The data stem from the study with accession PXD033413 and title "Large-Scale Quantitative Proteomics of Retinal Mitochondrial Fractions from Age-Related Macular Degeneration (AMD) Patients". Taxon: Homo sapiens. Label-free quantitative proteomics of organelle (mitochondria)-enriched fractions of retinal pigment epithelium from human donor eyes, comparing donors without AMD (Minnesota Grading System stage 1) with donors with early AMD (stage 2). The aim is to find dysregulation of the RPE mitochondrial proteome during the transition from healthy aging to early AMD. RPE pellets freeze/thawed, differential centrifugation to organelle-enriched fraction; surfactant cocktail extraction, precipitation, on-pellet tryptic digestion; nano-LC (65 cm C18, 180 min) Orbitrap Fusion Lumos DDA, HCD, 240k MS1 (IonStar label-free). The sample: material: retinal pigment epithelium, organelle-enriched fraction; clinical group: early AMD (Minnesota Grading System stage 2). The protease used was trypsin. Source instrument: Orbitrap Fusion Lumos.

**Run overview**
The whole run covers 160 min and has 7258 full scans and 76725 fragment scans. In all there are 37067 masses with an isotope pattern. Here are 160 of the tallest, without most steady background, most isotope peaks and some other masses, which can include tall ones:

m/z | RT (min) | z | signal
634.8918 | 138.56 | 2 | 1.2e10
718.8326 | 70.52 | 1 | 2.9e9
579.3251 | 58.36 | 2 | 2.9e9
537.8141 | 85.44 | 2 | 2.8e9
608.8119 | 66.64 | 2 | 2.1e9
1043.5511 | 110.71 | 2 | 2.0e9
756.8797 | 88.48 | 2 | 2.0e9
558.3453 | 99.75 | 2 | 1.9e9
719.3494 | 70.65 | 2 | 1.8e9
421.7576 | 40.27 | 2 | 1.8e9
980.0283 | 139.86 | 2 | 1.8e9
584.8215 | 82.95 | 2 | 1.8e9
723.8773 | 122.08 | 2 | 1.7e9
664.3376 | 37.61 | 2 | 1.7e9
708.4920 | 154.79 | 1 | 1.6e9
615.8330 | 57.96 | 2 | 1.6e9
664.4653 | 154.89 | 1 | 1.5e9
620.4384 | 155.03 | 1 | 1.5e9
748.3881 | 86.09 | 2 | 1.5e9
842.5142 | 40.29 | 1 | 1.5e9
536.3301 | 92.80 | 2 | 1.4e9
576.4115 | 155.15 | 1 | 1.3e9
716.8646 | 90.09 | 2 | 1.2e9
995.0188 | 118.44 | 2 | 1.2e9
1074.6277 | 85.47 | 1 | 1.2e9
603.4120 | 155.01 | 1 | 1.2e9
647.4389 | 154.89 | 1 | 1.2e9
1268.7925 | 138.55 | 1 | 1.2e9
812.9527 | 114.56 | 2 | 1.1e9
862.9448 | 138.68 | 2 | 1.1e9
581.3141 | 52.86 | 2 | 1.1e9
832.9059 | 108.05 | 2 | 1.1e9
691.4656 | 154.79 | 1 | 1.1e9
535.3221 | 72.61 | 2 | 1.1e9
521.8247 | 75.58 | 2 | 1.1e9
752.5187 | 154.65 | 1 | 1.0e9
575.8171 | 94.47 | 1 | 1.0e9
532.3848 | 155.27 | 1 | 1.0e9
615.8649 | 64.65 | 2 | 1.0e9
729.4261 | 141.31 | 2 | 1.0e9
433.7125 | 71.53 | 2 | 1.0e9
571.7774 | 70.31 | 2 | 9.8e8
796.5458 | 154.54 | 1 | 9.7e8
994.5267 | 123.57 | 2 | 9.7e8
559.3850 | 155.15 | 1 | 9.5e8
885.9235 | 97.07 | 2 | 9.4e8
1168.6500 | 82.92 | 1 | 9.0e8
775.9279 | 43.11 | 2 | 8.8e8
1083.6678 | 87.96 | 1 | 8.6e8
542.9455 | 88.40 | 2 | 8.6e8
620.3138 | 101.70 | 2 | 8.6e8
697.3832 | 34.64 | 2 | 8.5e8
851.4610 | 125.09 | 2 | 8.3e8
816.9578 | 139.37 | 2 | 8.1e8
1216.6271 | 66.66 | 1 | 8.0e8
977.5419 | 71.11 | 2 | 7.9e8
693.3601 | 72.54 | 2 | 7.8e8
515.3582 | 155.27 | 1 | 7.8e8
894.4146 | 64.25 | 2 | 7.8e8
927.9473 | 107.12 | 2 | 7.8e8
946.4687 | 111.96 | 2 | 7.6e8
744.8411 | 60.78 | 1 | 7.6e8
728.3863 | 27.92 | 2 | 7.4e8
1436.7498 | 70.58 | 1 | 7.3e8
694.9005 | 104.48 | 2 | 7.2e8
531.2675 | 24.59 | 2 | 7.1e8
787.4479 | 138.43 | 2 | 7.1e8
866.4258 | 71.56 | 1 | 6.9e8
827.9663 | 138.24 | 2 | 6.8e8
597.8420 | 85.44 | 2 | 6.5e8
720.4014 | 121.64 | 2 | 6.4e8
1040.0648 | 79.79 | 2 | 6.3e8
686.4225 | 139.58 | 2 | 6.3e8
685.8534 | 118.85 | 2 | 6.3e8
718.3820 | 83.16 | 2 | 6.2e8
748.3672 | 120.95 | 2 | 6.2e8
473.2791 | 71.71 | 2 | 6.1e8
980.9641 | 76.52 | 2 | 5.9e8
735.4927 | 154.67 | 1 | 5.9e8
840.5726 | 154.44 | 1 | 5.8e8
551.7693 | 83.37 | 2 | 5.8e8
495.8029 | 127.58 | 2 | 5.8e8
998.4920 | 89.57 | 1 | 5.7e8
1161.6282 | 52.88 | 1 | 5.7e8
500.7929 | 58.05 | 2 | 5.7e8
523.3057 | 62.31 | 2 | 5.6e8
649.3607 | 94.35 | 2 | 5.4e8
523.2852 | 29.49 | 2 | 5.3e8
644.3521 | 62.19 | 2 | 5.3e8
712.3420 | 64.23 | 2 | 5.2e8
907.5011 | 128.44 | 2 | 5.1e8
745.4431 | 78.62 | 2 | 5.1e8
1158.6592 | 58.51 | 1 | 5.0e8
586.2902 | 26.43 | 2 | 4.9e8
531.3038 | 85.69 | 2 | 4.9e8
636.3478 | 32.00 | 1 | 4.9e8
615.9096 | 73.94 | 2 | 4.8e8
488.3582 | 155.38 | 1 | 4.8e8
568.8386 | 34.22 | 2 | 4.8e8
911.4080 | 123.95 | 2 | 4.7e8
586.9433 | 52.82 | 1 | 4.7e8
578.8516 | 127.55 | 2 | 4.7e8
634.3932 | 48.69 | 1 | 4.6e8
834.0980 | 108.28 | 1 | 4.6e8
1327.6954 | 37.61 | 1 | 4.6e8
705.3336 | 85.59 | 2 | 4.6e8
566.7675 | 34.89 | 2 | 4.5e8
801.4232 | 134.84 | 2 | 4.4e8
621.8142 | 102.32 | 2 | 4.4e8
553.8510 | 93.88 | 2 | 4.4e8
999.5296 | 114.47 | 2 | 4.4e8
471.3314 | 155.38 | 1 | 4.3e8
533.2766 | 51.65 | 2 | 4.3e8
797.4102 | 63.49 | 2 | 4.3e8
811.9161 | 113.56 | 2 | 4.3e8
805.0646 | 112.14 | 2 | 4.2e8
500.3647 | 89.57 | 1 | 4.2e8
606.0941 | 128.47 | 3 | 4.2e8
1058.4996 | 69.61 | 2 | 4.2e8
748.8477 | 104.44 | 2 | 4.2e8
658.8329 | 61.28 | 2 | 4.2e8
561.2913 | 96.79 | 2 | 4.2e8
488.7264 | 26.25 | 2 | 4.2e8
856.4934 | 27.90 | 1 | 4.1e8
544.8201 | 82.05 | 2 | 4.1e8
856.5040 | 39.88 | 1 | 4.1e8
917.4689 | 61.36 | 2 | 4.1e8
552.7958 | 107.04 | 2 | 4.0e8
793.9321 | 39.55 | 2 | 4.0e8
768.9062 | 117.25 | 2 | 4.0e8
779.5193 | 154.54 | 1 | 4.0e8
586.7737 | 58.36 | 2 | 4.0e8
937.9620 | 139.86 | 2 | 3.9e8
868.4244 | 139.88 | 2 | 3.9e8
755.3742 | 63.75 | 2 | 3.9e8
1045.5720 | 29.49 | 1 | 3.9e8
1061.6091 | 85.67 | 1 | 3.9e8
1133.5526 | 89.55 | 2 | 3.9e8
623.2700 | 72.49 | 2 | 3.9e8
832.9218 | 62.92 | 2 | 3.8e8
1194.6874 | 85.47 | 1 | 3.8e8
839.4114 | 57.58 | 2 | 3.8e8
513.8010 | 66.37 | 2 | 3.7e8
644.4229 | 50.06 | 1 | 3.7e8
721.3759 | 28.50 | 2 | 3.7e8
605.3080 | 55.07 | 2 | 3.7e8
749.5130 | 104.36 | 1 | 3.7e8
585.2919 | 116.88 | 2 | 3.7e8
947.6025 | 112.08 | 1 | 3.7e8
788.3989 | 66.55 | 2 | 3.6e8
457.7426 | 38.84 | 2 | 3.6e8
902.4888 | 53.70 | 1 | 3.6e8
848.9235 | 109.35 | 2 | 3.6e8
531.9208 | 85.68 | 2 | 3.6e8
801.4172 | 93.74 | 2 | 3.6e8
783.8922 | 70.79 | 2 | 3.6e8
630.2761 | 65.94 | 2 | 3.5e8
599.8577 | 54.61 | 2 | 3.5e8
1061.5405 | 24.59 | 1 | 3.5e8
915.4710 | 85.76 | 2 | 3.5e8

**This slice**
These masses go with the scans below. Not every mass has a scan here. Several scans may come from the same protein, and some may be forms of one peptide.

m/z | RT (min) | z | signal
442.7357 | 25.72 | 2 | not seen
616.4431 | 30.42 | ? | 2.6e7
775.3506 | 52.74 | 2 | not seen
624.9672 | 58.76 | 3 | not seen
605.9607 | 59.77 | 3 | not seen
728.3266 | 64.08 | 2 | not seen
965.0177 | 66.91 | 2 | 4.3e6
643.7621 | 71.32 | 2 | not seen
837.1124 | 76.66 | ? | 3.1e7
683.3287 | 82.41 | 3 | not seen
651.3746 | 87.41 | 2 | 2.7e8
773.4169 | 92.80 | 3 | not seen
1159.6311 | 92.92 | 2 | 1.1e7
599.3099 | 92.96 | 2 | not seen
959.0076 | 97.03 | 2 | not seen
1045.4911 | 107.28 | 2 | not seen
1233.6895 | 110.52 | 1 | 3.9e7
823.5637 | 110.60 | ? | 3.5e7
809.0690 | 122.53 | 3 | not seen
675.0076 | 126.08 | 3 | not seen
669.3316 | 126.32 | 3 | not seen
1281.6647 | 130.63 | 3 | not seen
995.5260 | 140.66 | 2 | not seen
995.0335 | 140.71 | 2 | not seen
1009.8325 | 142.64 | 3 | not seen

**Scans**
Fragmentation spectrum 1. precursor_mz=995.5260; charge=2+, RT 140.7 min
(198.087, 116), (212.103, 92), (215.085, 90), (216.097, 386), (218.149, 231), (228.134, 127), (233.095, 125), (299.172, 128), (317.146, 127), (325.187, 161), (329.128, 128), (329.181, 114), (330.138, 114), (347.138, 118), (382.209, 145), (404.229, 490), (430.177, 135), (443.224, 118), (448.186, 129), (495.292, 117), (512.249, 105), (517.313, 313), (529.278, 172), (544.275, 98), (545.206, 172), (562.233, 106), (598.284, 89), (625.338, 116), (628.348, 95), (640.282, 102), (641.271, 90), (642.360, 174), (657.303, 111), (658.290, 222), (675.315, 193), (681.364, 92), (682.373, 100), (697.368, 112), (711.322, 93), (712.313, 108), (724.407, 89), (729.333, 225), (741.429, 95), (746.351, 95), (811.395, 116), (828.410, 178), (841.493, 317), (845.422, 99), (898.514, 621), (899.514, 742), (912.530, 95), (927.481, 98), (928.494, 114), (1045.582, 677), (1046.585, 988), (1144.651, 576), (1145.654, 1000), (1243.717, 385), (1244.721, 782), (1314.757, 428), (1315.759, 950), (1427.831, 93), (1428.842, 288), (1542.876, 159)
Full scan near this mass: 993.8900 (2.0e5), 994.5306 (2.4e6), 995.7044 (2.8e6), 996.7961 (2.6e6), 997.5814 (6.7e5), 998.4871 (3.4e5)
Marked peaks: no ion series assigned
First choice: unidentified

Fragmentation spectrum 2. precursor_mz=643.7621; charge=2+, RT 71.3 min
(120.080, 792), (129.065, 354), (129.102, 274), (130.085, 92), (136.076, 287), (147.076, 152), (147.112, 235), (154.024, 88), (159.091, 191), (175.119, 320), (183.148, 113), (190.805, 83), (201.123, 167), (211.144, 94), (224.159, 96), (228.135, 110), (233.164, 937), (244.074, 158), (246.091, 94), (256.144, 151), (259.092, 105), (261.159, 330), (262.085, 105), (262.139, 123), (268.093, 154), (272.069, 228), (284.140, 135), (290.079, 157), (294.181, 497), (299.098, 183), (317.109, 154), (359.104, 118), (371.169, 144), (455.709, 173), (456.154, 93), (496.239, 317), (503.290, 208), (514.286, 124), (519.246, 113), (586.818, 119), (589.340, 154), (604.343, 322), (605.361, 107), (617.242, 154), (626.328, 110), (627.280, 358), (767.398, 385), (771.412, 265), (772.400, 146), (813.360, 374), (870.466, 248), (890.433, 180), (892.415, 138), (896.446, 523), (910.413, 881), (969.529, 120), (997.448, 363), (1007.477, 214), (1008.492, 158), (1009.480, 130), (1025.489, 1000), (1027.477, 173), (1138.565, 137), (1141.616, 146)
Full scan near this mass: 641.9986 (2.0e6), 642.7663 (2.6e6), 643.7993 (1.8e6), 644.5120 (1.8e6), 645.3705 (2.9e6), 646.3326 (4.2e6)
Marked peaks: 120.080 Imm-F | 129.102 y1-H2O | 130.085 y1-NH3 | 147.112 y1 | 159.091 Imm-W | 262.085 a2 | 272.069 b2-H2O | 290.079 b2 | 294.181 y2 | 359.104 b3-H2O | 371.169 SPW internal | 455.709 y7 2+ | 456.154 b4-H2O | 496.239 y4 | 617.242 PWMSD internal | 627.280 y5 | 813.360 y6 | 910.413 y7 | 997.448 y8
First choice: EC(cam)SPWMSDFK
Certainty: 0.99
Alternative assignments: none
Protein: DNA-dependent protein kinase catalytic subunit (PRKDC, P78527)
Likely co-fragmented peptide: FLEEYTSQLR, 2+, precursor 643.32. Ions: 175.119 y1 | 261.159 b2 | 503.290 y4 | 519.246 b4 | 604.343 y5 | 767.398 y6 | 896.446 y7 | 1025.489 y8 | 1138.565 y9

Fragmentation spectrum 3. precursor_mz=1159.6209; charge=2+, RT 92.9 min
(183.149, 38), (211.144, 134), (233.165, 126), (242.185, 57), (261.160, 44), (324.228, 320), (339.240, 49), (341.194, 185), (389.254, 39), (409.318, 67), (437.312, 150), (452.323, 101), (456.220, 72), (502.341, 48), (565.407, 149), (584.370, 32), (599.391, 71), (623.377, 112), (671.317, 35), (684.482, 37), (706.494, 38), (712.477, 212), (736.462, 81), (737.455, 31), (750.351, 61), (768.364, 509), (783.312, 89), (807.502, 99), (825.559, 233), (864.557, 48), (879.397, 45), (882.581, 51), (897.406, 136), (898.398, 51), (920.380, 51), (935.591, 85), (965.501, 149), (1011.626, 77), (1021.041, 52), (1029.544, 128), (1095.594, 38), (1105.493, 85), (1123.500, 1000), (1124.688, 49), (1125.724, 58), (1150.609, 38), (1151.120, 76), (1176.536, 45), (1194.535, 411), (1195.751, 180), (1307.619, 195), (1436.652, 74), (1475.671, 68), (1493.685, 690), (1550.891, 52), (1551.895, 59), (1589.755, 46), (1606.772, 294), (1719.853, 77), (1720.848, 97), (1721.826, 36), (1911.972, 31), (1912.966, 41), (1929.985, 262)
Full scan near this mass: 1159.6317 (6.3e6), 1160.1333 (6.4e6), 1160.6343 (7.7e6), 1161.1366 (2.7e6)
Marked peaks: 183.149 PL-CO internal | 211.144 PL internal | 233.165 a2 | 242.185 LK internal | 261.160 b2 | 324.228 PLL internal | 339.240 LKP internal | 341.194 y3 | 389.254 b3 | 437.312 PLLI internal | 452.323 LKPL internal | 456.220 y4 | 599.391 b5 | 623.377 PLLIGE internal | 671.317 y6 | 684.482 a6 | 712.477 b6 | 750.351 y7-H2O | 768.364 y7 | 825.559 b7 | 879.397 y8-H2O | 882.581 b8 | 897.406 y8 | 965.501 y18 2+ | 1011.626 b9 | 1021.041 y19-NH3 2+ | 1029.544 y19 2+ | 1105.493 y10-H2O | 1123.500 y10 | 1150.609 precursor-H2O 2+ | 1151.120 precursor-NH3 2+ | 1176.536 y11-H2O | 1194.535 y11 | 1195.751 b11 | 1307.619 y12 | 1436.652 y13 | 1475.671 y14-H2O | 1493.685 y14 | 1550.891 b14 | 1551.895 b14 M+1 | 1589.755 y15-NH3 | 1606.772 y15 | 1719.853 y16 | 1720.848 y16 M+1 | 1911.972 y18-H2O | 1912.966 y18-NH3 | 1929.985 y18
First choice: FLKPLLIGELAPEEPSQDHGK
Certainty: 0.99
Alternative assignments: none
Protein: Acyl-CoA 6-desaturase (FADS2, O95864)

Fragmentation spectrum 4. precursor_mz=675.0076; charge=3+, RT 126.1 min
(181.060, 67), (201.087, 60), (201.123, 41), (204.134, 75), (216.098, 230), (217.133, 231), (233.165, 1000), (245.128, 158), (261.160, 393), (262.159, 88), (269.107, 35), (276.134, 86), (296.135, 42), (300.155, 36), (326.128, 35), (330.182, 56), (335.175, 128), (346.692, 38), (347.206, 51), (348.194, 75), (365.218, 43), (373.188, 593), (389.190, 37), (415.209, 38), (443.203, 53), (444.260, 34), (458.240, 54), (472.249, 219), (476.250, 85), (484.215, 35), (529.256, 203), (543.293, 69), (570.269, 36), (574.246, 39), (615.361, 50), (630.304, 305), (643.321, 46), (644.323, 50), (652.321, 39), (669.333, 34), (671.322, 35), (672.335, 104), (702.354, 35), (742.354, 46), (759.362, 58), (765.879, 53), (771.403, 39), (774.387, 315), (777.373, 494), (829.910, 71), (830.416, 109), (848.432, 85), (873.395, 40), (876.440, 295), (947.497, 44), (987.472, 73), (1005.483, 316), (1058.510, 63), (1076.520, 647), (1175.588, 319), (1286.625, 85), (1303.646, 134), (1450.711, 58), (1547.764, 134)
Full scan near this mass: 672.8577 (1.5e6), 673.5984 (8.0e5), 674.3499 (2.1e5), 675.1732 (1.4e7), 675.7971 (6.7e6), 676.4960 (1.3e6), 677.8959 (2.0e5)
Marked peaks: 201.087 AE internal | 201.123 LS internal | 204.134 y2 | 216.098 SQ internal | 217.133 PF-CO internal | 233.165 a2 | 245.128 PF internal | 261.160 b2 | 269.107 HM internal | 276.134 FQ internal | 296.135 TGH internal | 300.155 VAE internal | 326.128 GHM internal | 330.182 b3-H2O | 335.175 y3 | 348.194 b3 | 373.188 QPF internal | 389.190 y7 2+ | 443.203 FTGH internal | 458.240 b4-H2O | 476.250 b4 | 529.256 y5 | 543.293 PFQVA internal | 630.304 y6 | 643.321 y12-H2O 2+ | 652.321 y12 2+ | 669.333 precursor-NH3 3+ | 672.335 PFQVAE internal | 702.354 b6-H2O | 759.362 y7-H2O | 765.879 y14-NH3 2+ | 774.387 y14 2+ | 777.373 y7 | 829.910 y15-NH3 2+ | 830.416 b7-H2O | 848.432 b7 | 876.440 y8 | 947.497 b8 | 987.472 y9-H2O | 1005.483 y9 | 1058.510 y10-H2O | 1076.520 y10 | 1175.588 y11 | 1286.625 y12-NH3 | 1303.646 y12 | 1450.711 y13 | 1547.764 y14
First choice: FLSQPFQVAEVFTGHMGK
Certainty: 0.99
Alternative assignments: none
Protein: ATP synthase F(1) complex subunit beta, mitochondrial (ATP5F1B, P06576)

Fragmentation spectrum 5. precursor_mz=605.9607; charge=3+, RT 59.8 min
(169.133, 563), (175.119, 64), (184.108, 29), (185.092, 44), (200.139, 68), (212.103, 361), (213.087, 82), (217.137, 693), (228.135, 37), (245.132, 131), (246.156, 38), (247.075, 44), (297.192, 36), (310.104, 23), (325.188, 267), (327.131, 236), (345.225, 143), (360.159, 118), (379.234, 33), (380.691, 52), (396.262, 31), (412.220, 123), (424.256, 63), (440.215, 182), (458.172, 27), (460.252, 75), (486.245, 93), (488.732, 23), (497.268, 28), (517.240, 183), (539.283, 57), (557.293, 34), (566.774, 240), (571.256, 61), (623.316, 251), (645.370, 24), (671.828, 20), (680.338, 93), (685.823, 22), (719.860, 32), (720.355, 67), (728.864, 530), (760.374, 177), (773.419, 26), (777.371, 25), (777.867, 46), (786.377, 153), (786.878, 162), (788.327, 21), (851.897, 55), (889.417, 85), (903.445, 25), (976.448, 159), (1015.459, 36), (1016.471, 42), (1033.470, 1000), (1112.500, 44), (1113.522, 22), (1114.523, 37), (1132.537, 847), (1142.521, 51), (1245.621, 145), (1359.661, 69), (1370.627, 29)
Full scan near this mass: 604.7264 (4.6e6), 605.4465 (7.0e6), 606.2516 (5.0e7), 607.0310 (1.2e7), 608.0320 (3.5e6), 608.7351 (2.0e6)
Marked peaks: 175.119 y1 | 184.108 PN-CO internal | 185.092 DP-CO internal | 200.139 NI-CO internal | 212.103 PN internal | 213.087 DP internal | 217.137 a2 | 228.135 NI internal | 245.132 b2 | 246.156 y2 | 247.075 MD internal | 325.188 PNI internal | 327.131 DPN internal | 345.225 y3 | 360.159 b3 | 380.691 y6 2+ | 424.256 PNIV internal | 440.215 DPNI internal | 458.172 MDPN internal | 460.252 y4 | 486.245 y13 3+ | 488.732 y8 2+ | 517.240 y9 2+ | 566.774 y10 2+ | 571.256 b5 | 623.316 y5 | 671.828 y12-NH3 2+ | 680.338 y12 2+ | 719.860 y13-H2O 2+ | 720.355 y13-NH3 2+ | 728.864 y13 2+ | 760.374 y6 | 777.371 y14-H2O 2+ | 777.867 y14-NH3 2+ | 786.377 y14 2+ | 786.878 y14 2+ M+1 | 851.897 y15 2+ | 889.417 y7 | 976.448 y8 | 1015.459 y9-H2O | 1016.471 y9-H2O M+1 | 1033.470 y9 | 1114.523 y10-H2O | 1132.537 y10 | 1245.621 y11 | 1359.661 y12
First choice: IMDPNIVGSEHYDVAR
Certainty: 0.99
Alternative assignments: none
Protein: ATP synthase F(1) complex subunit beta, mitochondrial (ATP5F1B, P06576)

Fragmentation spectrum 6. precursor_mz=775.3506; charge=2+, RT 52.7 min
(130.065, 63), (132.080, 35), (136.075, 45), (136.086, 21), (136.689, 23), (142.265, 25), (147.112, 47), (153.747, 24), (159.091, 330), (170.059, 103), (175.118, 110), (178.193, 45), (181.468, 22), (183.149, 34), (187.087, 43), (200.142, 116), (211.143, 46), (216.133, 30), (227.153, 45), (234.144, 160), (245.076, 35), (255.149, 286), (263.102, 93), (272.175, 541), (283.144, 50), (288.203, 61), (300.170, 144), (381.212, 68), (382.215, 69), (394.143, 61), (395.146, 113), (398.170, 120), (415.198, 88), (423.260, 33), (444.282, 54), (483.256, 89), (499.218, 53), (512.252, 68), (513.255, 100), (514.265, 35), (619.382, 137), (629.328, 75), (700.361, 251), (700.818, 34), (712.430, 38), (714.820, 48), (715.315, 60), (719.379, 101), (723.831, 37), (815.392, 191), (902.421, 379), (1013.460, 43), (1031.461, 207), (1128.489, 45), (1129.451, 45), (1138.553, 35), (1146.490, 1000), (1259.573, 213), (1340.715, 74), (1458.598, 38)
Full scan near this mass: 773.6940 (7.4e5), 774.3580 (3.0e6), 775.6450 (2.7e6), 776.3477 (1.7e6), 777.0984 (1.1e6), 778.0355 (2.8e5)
Marked peaks: no ion series assigned
First choice: no confident match

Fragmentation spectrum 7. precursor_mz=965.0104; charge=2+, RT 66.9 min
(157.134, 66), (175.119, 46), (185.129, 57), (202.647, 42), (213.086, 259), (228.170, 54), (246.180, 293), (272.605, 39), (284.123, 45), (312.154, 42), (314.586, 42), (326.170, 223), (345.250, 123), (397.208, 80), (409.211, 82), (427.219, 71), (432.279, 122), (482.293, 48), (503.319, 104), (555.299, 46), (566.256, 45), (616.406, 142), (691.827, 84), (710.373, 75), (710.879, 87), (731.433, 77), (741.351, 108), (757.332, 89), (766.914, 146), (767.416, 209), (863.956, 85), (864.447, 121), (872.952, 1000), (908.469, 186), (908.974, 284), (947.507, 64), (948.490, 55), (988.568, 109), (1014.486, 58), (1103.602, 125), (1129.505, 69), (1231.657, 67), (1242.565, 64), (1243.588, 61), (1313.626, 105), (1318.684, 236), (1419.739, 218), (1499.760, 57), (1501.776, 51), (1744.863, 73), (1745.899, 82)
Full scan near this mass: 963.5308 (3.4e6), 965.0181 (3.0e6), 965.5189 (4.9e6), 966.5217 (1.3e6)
Marked peaks: 157.134 a2 | 185.129 b2 | 213.086 PD internal | 228.170 y2-H2O | 246.180 y2 | 284.123 APD internal | 326.170 PDL internal | 345.250 y3 | 397.208 b4 | 427.219 PDLT internal | 432.279 y4 | 503.319 y5 | 616.406 y6 | 710.373 y13 2+ | 710.879 y13 2+ M+1 | 731.433 y7 | 766.914 y14 2+ | 767.416 y14 2+ M+1 | 863.956 y16-H2O 2+ | 864.447 y16-NH3 2+ | 872.952 y16 2+ | 908.469 y17 2+ | 908.974 y17 2+ M+1 | 988.568 y9 | 1103.602 y10 | 1231.657 y11 | 1313.626 b12 | 1318.684 y12 | 1419.739 y13
First choice: IAPDLTSQDKEDIASVVK
Certainty: 0.99
Alternative assignments: none
Protein: Dihydroorotate dehydrogenase (quinone), mitochondrial (DHODH, Q02127)

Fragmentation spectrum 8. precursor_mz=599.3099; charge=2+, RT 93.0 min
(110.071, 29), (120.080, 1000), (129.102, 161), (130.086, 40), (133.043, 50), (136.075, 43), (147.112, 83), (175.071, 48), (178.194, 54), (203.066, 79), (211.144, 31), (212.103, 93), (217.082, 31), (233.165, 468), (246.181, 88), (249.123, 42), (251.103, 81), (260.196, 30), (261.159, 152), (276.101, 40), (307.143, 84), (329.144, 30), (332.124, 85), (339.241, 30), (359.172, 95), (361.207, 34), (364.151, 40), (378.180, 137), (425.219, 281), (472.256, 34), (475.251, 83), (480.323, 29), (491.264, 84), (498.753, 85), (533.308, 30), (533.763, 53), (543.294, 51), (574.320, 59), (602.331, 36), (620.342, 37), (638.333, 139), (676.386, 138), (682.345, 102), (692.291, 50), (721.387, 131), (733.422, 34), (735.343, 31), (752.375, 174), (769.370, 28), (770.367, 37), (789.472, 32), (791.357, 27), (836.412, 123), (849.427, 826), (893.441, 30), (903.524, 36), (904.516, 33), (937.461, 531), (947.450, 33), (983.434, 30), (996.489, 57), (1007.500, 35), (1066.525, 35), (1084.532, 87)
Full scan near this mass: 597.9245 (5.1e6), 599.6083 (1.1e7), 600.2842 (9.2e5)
Marked peaks: 120.080 Imm-F | 129.102 y1-H2O | 130.086 y1-NH3 | 147.112 y1 | 217.082 TD internal | 233.165 a2 | 246.181 y2 | 249.123 FT internal | 261.159 b2 | 329.144 VND internal | 361.207 y3 | 364.151 FTD internal | 475.251 y4 | 533.763 y9-H2O 2+ | 574.320 y5 | 721.387 y6 | 836.412 y7 | 937.461 y8 | 1066.525 y9-H2O | 1084.532 y9
First choice: LFTDFVNDVK
Certainty: 0.99
Alternative assignments: none
Protein: Cell cycle progression protein 1 (CCPG1, Q9ULG6)
Likely co-fragmented peptide: DSFPNFLAC(cam)K, 2+, precursor 599.78. Ions: 203.066 b2 | 307.143 y2 | 378.180 y3 | 491.264 y4 | 638.333 y5 | 752.375 y6 | 849.427 y7 | 996.489 y8

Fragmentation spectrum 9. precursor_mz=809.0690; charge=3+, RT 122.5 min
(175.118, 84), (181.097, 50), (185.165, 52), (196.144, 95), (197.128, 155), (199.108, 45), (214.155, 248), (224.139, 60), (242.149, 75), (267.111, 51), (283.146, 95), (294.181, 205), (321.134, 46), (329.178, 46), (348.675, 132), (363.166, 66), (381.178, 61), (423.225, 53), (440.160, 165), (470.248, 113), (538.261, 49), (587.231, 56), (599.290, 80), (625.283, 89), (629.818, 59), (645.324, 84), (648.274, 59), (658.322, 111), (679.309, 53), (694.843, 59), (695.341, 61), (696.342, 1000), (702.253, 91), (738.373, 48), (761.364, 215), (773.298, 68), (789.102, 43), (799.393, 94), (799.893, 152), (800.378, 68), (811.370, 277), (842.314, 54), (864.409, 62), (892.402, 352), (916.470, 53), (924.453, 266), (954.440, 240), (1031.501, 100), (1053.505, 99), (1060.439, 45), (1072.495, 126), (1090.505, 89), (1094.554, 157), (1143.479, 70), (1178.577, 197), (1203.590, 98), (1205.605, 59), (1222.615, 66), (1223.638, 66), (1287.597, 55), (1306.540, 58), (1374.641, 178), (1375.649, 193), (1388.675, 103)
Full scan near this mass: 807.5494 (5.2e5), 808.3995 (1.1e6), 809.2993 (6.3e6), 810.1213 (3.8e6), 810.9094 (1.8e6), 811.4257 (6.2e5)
Marked peaks: 175.118 y1 | 181.097 PT-H2O internal | 199.108 PT internal | 214.155 LQ-CO internal | 242.149 LQ internal | 267.111 EH internal | 283.146 a2 | 348.675 y6 2+ | 381.178 b6 2+ | 470.248 y4 | 599.290 y5 | 648.274 b5 | 679.309 y6-NH3 | 694.843 b12 2+ | 695.341 b12 2+ M+1 | 696.342 y6 | 761.364 b6 | 811.370 y7 | 864.409 a7 | 892.402 b7 | 924.453 y8 | 1072.495 b9-H2O | 1090.505 b9 | 1094.554 y10 | 1203.590 b10 | 1205.605 y11-NH3 | 1222.615 y11 | 1388.675 b12
First choice: FYAEHLMPTLQGLLDPESAHR
Certainty: 0.99
Alternative assignments: none
Protein: Dihydroorotate dehydrogenase (quinone), mitochondrial (DHODH, Q02127)

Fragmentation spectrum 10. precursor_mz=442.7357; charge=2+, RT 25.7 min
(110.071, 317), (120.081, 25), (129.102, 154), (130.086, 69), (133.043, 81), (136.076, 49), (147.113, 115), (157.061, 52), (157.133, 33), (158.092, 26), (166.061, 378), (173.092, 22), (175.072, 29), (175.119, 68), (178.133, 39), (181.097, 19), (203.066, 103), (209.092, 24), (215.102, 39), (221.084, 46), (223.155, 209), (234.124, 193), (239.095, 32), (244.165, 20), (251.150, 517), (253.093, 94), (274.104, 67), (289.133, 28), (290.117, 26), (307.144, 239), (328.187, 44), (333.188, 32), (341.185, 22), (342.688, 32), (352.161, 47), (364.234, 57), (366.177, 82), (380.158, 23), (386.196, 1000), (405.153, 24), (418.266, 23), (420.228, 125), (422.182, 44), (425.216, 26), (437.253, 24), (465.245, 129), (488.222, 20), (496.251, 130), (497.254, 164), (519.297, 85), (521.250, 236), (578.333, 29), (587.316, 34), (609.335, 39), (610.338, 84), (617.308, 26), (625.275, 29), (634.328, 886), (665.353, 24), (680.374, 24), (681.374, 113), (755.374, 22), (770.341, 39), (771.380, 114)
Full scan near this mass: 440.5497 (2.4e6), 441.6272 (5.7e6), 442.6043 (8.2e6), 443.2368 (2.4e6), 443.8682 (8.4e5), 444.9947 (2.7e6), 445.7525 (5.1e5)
Marked peaks: 110.071 Imm-H | 129.102 y1-H2O | 130.086 y1-NH3 | 133.043 Imm-C(cam) | 147.113 y1 | 215.102 DV internal | 223.155 a2 | 251.150 b2 | 253.093 HD internal | 289.133 y2-H2O | 290.117 y2-NH3 | 307.144 y2 | 328.187 DVL internal | 352.161 HDV internal | 366.177 b3 | 386.196 y6 2+ | 420.228 y3 | 437.253 a4 | 465.245 b4 | 519.297 y4 | 578.333 b5 | 634.328 y5 | 771.380 y6
First choice: IHDVLC(cam)K
Certainty: 0.99
Alternative assignments: none
Protein: Leucine-rich PPR motif-containing protein, mitochondrial (LRPPRC, P42704)
Likely co-fragmented peptide: SDAIYSAR, 2+, precursor 441.72. Ions: 175.119 y1 | 203.066 b2 | 274.104 b3 | 333.188 y3 | 496.251 y4 | 609.335 y5 | 680.374 y6

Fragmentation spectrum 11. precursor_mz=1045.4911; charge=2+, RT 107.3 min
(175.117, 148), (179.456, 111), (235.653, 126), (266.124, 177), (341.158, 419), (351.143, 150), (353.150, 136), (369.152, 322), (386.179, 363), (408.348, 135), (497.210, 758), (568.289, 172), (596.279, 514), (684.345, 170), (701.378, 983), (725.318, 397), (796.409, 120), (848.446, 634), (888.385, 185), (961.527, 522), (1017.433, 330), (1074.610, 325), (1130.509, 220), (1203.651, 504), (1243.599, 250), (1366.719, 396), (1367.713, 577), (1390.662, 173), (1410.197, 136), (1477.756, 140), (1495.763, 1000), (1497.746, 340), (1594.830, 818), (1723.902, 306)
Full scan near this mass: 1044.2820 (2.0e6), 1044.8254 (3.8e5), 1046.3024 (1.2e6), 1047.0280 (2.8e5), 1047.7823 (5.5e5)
Marked peaks: no ion series assigned
First choice: no peptide assigned
Several fragments fit a peptide of similar m/z: GSSHQVEYEILFPGC(cam)VLR, 2+, precursor 1046.02. Ions: 175.117 y1 | 369.152 b4 | 497.210 b5 | 596.279 b6 | 701.378 y6 | 725.318 b7 | 848.446 y7 | 888.385 b8 | 961.527 y8 | 1017.433 b9 | 1074.610 y9 | 1130.509 b10 | 1203.651 y10 | 1243.599 b11 | 1366.719 y11 | 1390.662 b12 | 1495.763 y12 | 1594.830 y13

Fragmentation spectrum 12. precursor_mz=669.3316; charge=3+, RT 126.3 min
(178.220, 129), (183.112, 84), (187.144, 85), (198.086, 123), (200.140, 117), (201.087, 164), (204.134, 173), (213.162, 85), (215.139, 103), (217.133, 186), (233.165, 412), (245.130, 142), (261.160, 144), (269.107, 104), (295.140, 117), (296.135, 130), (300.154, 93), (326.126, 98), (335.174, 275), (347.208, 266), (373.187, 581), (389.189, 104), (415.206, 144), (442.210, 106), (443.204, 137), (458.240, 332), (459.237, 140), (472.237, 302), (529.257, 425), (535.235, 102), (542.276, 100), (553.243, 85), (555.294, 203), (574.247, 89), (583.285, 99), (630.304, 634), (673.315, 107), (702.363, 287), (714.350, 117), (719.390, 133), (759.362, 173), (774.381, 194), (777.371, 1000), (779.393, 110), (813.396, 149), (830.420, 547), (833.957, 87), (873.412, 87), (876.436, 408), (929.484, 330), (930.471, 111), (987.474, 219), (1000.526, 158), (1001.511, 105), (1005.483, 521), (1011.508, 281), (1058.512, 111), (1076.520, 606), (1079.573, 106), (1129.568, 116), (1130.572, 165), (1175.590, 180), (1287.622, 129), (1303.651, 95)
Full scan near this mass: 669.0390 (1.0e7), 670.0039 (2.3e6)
Relative to scan 4, this peptide measures about 17.03 Da lighter. Shared peaks include that scan's y7, y7 2+, y8, y9, y10, y11, y12 and y14 2+. Shifted by that mass: that scan's b8 to 930.471.
Marked peaks: 201.087 AE internal | 204.134 y2 | 217.133 PF-CO internal | 233.165 a2 | 245.130 PF internal | 261.160 b2 | 269.107 HM internal | 296.135 TGH internal | 300.154 VAE internal | 326.126 GHM internal | 335.174 y3 | 373.187 PFQ internal | 389.189 y7 2+ | 443.204 FTGH internal | 472.237 y4 | 529.257 y5 | 630.304 y6 | 759.362 y7-H2O | 774.381 y14 2+ | 777.371 y7 | 813.396 b7-H2O | 873.412 y16 2+ | 876.436 y8 | 930.471 b8 | 987.474 y9-H2O | 1001.511 b9 | 1005.483 y9 | 1058.512 y10-H2O | 1076.520 y10 | 1175.590 y11 | 1303.651 y12
First choice: FLSQ(-nh3)PFQVAEVFTGHMGK
Certainty: 0.60
Alternative assignments: FLSQPFQ(-nh3)VAEVFTGHMGK (confidence 0.15); another sequence or form (confidence 0.25)
Positional isomers that this scan does not fully resolve.
Protein: ATP synthase F(1) complex subunit beta, mitochondrial (ATP5F1B, P06576), if the peptide is right

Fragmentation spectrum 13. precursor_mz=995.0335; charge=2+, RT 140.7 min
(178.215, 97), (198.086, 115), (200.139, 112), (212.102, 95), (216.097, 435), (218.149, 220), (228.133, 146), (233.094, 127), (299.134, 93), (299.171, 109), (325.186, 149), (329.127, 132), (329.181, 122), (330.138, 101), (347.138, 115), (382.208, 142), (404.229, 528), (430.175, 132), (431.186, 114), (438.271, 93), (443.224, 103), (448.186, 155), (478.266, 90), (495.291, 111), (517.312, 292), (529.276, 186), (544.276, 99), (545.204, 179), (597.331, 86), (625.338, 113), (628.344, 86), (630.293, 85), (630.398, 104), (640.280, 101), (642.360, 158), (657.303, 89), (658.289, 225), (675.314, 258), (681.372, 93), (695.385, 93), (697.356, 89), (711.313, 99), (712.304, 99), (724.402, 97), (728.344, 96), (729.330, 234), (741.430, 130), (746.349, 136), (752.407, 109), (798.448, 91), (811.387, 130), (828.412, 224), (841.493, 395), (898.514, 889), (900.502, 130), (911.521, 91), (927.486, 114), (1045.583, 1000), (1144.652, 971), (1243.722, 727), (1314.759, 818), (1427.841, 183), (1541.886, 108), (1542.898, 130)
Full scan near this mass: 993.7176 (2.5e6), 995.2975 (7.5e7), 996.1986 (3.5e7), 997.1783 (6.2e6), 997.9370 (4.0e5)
Marked peaks: 198.086 TN-H2O internal | 200.139 y2-H2O | 212.102 PN internal | 216.097 TN internal | 218.149 y2 | 228.133 NL internal | 233.094 b2 | 299.171 NLA internal | 325.186 PNL internal | 329.127 b3-H2O | 329.181 TNL internal | 330.138 NTN internal | 347.138 b3 | 382.208 GPNL internal | 404.229 y3 | 430.175 b4-H2O | 431.186 TNTN internal | 438.271 PNLL internal | 443.224 NTNL internal | 448.186 b4 | 517.312 y4 | 545.204 b5-NH3 | 630.398 y5 | 657.303 b6-H2O | 658.289 b6-NH3 | 675.314 b6 | 695.385 PNLLWA internal | 728.344 b7-H2O | 729.330 b7-NH3 | 746.349 b7 | 841.493 y7 | 898.514 y8 | 1045.583 y9 | 1144.652 y10 | 1243.722 y11 | 1314.759 y12 | 1427.841 y13 | 1541.886 y14 | 1542.898 y14 M+1
First choice: MTNTNLAVVFGPNLLWAK
Certainty: 0.99
Alternative assignments: none
Protein: Rho GTPase-activating protein 1 (ARHGAP1, Q07960)

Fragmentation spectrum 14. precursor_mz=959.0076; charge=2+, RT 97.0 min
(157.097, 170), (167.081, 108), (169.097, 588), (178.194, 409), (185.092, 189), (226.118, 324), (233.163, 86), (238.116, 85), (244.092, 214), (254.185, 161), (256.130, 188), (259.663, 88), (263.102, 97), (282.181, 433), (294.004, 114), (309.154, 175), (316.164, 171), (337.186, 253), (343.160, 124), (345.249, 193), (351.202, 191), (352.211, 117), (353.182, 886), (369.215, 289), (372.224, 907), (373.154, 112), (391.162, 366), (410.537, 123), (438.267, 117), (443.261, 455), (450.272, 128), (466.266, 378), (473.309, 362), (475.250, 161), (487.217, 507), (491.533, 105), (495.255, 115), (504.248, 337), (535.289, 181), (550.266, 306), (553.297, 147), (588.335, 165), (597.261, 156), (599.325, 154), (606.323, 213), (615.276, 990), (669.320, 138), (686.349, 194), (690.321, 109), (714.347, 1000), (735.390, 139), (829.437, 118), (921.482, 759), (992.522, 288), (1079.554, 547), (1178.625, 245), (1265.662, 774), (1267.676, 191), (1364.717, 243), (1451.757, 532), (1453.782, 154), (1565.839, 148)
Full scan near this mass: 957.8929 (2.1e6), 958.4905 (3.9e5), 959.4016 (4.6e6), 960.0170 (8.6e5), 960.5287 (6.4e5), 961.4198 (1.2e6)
Marked peaks: 157.097 a2 | 167.081 b2-H2O | 185.092 b2 | 238.116 SPA-H2O internal | 256.130 SPA internal | 282.181 PAI internal | 316.164 PAF internal | 353.182 b4 | 369.215 SPAI internal | 372.224 y3 | 443.261 y4 | 466.266 b5 | 535.289 b6-H2O | 550.266 PAFYA internal | 553.297 b6 | 606.323 y5 | 921.482 y8 | 992.522 y9 | 1079.554 y10 | 1178.625 y11 | 1265.662 y12 | 1364.717 y13 | 1451.757 y14
First choice: PSPAISVSVSAPAFYAPQK
Certainty: 0.99
Alternative assignments: none
Protein: Zyxin (ZYX, Q15942)

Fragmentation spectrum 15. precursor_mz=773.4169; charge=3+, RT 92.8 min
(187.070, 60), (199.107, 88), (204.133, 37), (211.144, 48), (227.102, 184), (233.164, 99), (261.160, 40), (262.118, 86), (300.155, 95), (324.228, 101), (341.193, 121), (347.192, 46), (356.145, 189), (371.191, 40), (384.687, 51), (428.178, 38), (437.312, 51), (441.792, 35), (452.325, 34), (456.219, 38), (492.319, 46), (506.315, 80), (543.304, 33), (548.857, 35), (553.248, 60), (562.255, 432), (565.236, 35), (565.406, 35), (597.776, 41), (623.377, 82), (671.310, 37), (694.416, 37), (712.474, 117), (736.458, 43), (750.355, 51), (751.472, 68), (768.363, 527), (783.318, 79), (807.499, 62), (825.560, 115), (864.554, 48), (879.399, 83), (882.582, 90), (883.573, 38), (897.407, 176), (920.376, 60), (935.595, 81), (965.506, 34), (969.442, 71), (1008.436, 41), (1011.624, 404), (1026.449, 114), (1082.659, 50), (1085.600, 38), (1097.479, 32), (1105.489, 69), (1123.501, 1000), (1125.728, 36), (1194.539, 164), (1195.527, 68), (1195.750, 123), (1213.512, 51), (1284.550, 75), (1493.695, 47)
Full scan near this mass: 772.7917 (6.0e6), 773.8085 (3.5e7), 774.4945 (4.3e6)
The same neutral mass as scan 3, at another charge and at about the same time. Recurring here: scan 3's y4, y6, y7, y8, y10, y11, y14 and y18 2+.
Marked peaks: 187.070 GE internal | 199.107 PE-CO internal | 204.133 y2 | 211.144 PL internal | 227.102 PE internal | 233.164 a2 | 261.160 b2 | 300.155 IGE internal | 324.228 PLL internal | 341.193 y3 | 356.145 PEE internal | 371.191 GELA internal | 384.687 y7 2+ | 428.178 PSQD internal | 437.312 PLLI internal | 441.792 b8 2+ | 452.325 LKPL internal | 456.219 y4 | 506.315 b9 2+ | 553.248 y10-H2O 2+ | 562.255 y10 2+ | 565.236 PSQDH internal | 597.776 y11 2+ | 623.377 PLLIGE internal | 671.310 y6 | 712.474 b6 | 750.355 y7-H2O | 768.363 y7 | 825.560 b7 | 879.399 y8-H2O | 882.582 b8 | 897.407 y8 | 965.506 y18 2+ | 1008.436 y9-H2O | 1011.624 b9 | 1026.449 y9 | 1105.489 y10-H2O | 1123.501 y10 | 1194.539 y11 | 1195.750 b11 | 1493.695 y14
First choice: FLKPLLIGELAPEEPSQDHGK
Certainty: 0.99
Alternative assignments: none
Protein: Acyl-CoA 6-desaturase (FADS2, O95864)

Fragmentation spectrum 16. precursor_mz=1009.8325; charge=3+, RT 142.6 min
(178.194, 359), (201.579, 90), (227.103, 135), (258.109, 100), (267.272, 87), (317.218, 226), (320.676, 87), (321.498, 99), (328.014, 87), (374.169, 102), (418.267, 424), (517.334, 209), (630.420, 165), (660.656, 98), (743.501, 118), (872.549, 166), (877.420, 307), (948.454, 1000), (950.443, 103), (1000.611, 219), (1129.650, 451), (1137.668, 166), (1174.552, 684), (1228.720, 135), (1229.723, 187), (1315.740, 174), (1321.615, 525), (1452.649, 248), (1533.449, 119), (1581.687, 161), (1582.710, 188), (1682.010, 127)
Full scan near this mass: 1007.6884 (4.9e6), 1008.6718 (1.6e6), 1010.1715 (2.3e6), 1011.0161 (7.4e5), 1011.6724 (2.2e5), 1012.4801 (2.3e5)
Marked peaks: 227.103 PE internal | 258.109 EQ internal | 317.218 y3 | 374.169 PEF internal | 418.267 y4 | 517.334 y5 | 630.420 y6 | 743.501 y7 | 872.549 y8 | 877.420 b8 | 948.454 b9 | 1000.611 y9 | 1129.650 y10 | 1174.552 b11 | 1228.720 y11 | 1229.723 y11 M+1 | 1315.740 y12 | 1321.615 b12 | 1452.649 b13 | 1581.687 b14
First choice: (pyro)-QFAPIHAEAPEFMEMSVEQEILVTGIK
Certainty: 0.99
Alternative assignments: none
Protein: ATP synthase F(1) complex subunit beta, mitochondrial (ATP5F1B, P06576)

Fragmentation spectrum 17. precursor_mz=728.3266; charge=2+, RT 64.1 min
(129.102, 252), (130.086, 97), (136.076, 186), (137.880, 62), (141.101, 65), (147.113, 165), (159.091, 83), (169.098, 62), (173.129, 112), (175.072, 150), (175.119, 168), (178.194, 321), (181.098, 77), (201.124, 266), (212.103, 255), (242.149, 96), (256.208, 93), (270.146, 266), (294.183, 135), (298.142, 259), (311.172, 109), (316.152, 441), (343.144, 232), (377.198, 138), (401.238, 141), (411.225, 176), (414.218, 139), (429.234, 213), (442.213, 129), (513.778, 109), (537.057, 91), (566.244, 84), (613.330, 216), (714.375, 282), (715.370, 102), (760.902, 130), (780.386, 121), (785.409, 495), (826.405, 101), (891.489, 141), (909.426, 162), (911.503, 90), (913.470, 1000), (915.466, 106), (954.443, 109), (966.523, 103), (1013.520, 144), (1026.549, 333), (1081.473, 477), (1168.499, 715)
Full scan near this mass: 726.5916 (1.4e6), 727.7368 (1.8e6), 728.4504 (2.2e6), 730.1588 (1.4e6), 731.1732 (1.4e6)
Marked peaks: 129.102 y1-H2O | 130.086 y1-NH3 | 147.113 y1 | 175.072 b2 | 270.146 b3-H2O | 294.183 y2 | 780.386 y6 | 909.426 y7 | 1081.473 y9 | 1168.499 y10
First choice: SSLSGDEEDELFK
Certainty: 0.99
Alternative assignments: none
Protein: FK506-binding protein 15 (FKBP15, Q5T1M5)

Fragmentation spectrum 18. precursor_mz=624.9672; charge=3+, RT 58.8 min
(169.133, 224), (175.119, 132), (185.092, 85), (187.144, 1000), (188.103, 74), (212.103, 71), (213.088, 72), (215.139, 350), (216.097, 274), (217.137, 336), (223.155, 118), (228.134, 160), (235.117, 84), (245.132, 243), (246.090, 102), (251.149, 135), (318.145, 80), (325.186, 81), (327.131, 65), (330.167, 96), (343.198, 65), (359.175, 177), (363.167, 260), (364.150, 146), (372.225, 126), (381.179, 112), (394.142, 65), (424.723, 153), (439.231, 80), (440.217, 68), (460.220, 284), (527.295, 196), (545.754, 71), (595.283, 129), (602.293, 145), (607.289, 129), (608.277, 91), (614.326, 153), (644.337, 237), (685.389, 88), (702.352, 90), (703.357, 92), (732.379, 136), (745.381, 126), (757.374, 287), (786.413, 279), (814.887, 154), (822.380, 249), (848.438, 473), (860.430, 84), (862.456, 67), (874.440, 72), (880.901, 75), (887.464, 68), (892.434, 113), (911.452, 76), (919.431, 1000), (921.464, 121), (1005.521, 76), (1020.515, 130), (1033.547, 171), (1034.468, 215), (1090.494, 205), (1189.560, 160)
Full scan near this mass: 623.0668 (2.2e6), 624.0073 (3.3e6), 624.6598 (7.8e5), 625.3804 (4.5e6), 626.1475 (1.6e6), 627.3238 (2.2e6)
Marked peaks: 175.119 y1 | 217.137 a2 | 245.132 b2 | 545.754 y9 2+ | 595.283 y10 2+ | 757.374 y13 2+ | 814.887 y14 2+ | 1090.494 y9 | 1189.560 y10
First choice: IMDPNIVGSEH(cam)YDVAR
Certainty: 0.35
Alternative assignments: another sequence or form (confidence 0.65)
Protein: ATP synthase F(1) complex subunit beta, mitochondrial (ATP5F1B, P06576), if the peptide is right

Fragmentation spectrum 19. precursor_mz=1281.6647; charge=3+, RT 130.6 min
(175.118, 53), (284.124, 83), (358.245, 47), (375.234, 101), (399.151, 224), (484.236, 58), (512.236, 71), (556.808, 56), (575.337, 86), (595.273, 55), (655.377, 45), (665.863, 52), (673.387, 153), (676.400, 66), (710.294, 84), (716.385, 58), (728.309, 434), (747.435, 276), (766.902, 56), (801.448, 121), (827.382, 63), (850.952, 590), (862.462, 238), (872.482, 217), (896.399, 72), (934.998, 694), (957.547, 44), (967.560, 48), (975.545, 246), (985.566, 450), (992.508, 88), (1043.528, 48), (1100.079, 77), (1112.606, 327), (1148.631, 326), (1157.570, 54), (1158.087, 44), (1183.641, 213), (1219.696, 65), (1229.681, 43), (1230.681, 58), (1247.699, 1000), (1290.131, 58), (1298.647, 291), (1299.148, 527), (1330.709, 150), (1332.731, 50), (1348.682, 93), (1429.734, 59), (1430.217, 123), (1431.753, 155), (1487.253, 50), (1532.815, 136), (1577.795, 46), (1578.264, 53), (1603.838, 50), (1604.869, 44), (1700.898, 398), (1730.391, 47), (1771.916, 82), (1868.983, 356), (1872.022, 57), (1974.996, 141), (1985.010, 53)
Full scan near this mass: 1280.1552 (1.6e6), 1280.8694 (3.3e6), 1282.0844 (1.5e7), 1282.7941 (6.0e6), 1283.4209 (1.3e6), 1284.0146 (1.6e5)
Marked peaks: 175.118 y1 | 284.124 PAD internal | 375.234 y3 | 399.151 PADD internal | 512.236 PADDL internal | 556.808 y10 2+ | 655.377 b7-H2O | 665.863 y12 2+ | 673.387 b7 | 676.400 y6 | 716.385 y13 2+ | 747.435 y7 | 766.902 y14 2+ | 801.448 b8 | 850.952 y16 2+ | 862.462 y8 | 872.482 b9 | 934.998 y18 2+ | 967.560 b10-H2O | 975.545 y9 | 985.566 b10 | 992.508 y19 2+ | 1112.606 y10 | 1148.631 b11 | 1183.641 y11 | 1219.696 a12 | 1229.681 b12-H2O | 1230.681 b12-NH3 | 1247.699 b12 | 1290.131 y25-NH3 2+ | 1298.647 y25 2+ | 1299.148 y25 2+ M+1 | 1330.709 y12 | 1431.753 y13 | 1532.815 y14 | 1603.838 y15 | 1700.898 y16 | 1771.916 y17 | 1868.983 y18 | 1974.996 b19
First choice: KGSITSVQAIYVPADDLTDPAPATTFAHLDATTVLSR
Certainty: 0.99
Alternative assignments: none
Protein: ATP synthase F(1) complex subunit beta, mitochondrial (ATP5F1B, P06576)

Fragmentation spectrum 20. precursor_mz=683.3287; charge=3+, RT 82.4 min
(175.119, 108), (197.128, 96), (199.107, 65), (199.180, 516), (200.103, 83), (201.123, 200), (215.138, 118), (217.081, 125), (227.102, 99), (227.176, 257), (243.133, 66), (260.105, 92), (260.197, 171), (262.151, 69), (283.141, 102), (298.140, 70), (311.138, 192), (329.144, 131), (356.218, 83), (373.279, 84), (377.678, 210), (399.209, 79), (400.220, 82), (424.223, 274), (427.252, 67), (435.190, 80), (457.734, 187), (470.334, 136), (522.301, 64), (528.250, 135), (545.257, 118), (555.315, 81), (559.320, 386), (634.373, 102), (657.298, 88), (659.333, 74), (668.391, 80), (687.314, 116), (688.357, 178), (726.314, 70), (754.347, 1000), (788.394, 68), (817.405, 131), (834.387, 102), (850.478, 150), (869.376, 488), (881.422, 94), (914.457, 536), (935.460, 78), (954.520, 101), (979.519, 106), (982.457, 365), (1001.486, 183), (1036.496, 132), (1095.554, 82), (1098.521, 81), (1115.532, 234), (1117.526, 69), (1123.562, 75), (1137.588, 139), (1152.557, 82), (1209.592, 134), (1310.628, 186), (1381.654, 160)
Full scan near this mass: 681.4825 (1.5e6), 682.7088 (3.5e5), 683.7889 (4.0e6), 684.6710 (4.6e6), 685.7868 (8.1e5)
Marked peaks: 175.119 y1 | 260.105 b2 | 262.151 y2 | 457.734 y8 2+ | 559.320 y5 | 687.314 b7 | 688.357 y6 | 817.405 y7 | 834.387 b8 | 914.457 y8 | 1001.486 y9 | 1115.532 y10
First choice: VC(cam)EAGGLFVNSPEEPSLSR
Certainty: 0.99
Alternative assignments: none
Protein: Bifunctional epoxide hydrolase 2 (EPHX2, P34913)

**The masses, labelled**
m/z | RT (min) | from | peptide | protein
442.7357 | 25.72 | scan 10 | IHDVLC(cam)K | LRPPRC
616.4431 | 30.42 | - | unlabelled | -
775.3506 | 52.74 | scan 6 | unlabelled | -
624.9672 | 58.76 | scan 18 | IMDPNIVGSEH(cam)YDVAR (only a guess) | ATP5F1B, if the peptide is right
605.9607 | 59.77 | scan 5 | IMDPNIVGSEHYDVAR | ATP5F1B
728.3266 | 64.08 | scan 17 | SSLSGDEEDELFK | FKBP15
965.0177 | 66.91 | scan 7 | IAPDLTSQDKEDIASVVK | DHODH
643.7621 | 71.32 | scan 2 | EC(cam)SPWMSDFK | PRKDC
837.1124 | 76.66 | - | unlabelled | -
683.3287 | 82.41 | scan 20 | VC(cam)EAGGLFVNSPEEPSLSR | EPHX2
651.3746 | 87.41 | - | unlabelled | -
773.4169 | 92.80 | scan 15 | FLKPLLIGELAPEEPSQDHGK | FADS2
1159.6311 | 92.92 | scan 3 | FLKPLLIGELAPEEPSQDHGK | FADS2
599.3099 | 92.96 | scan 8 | LFTDFVNDVK | CCPG1
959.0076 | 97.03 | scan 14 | PSPAISVSVSAPAFYAPQK | ZYX
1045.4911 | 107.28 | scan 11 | unlabelled | -
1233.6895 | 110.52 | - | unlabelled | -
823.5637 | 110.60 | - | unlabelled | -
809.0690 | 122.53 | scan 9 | FYAEHLMPTLQGLLDPESAHR | DHODH
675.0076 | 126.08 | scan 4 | FLSQPFQVAEVFTGHMGK | ATP5F1B
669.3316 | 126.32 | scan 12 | FLSQ(-nh3)PFQVAEVFTGHMGK (uncertain) | ATP5F1B, if the peptide is right
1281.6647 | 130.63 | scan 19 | KGSITSVQAIYVPADDLTDPAPATTFAHLDATTVLSR | ATP5F1B
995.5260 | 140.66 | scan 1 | unlabelled | -
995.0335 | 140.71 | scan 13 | MTNTNLAVVFGPNLLWAK | ARHGAP1
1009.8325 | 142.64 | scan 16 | (pyro)-QFAPIHAEAPEFMEMSVEQEILVTGIK | ATP5F1B

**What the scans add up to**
- Scans 4, 5, 16 and 19: 4 peptides of ATP synthase F(1) complex subunit beta, mitochondrial (ATP5F1B, P06576). These scans cover residues 162-188, 351-387, 407-422 and 463-480 of its 529 residues. Scans 12 and 18 may belong here too.
- Scans 7 and 9: 2 peptides of Dihydroorotate dehydrogenase (quinone), mitochondrial (DHODH, Q02127). These scans cover residues 36-56 and 255-272 of its 395 residues.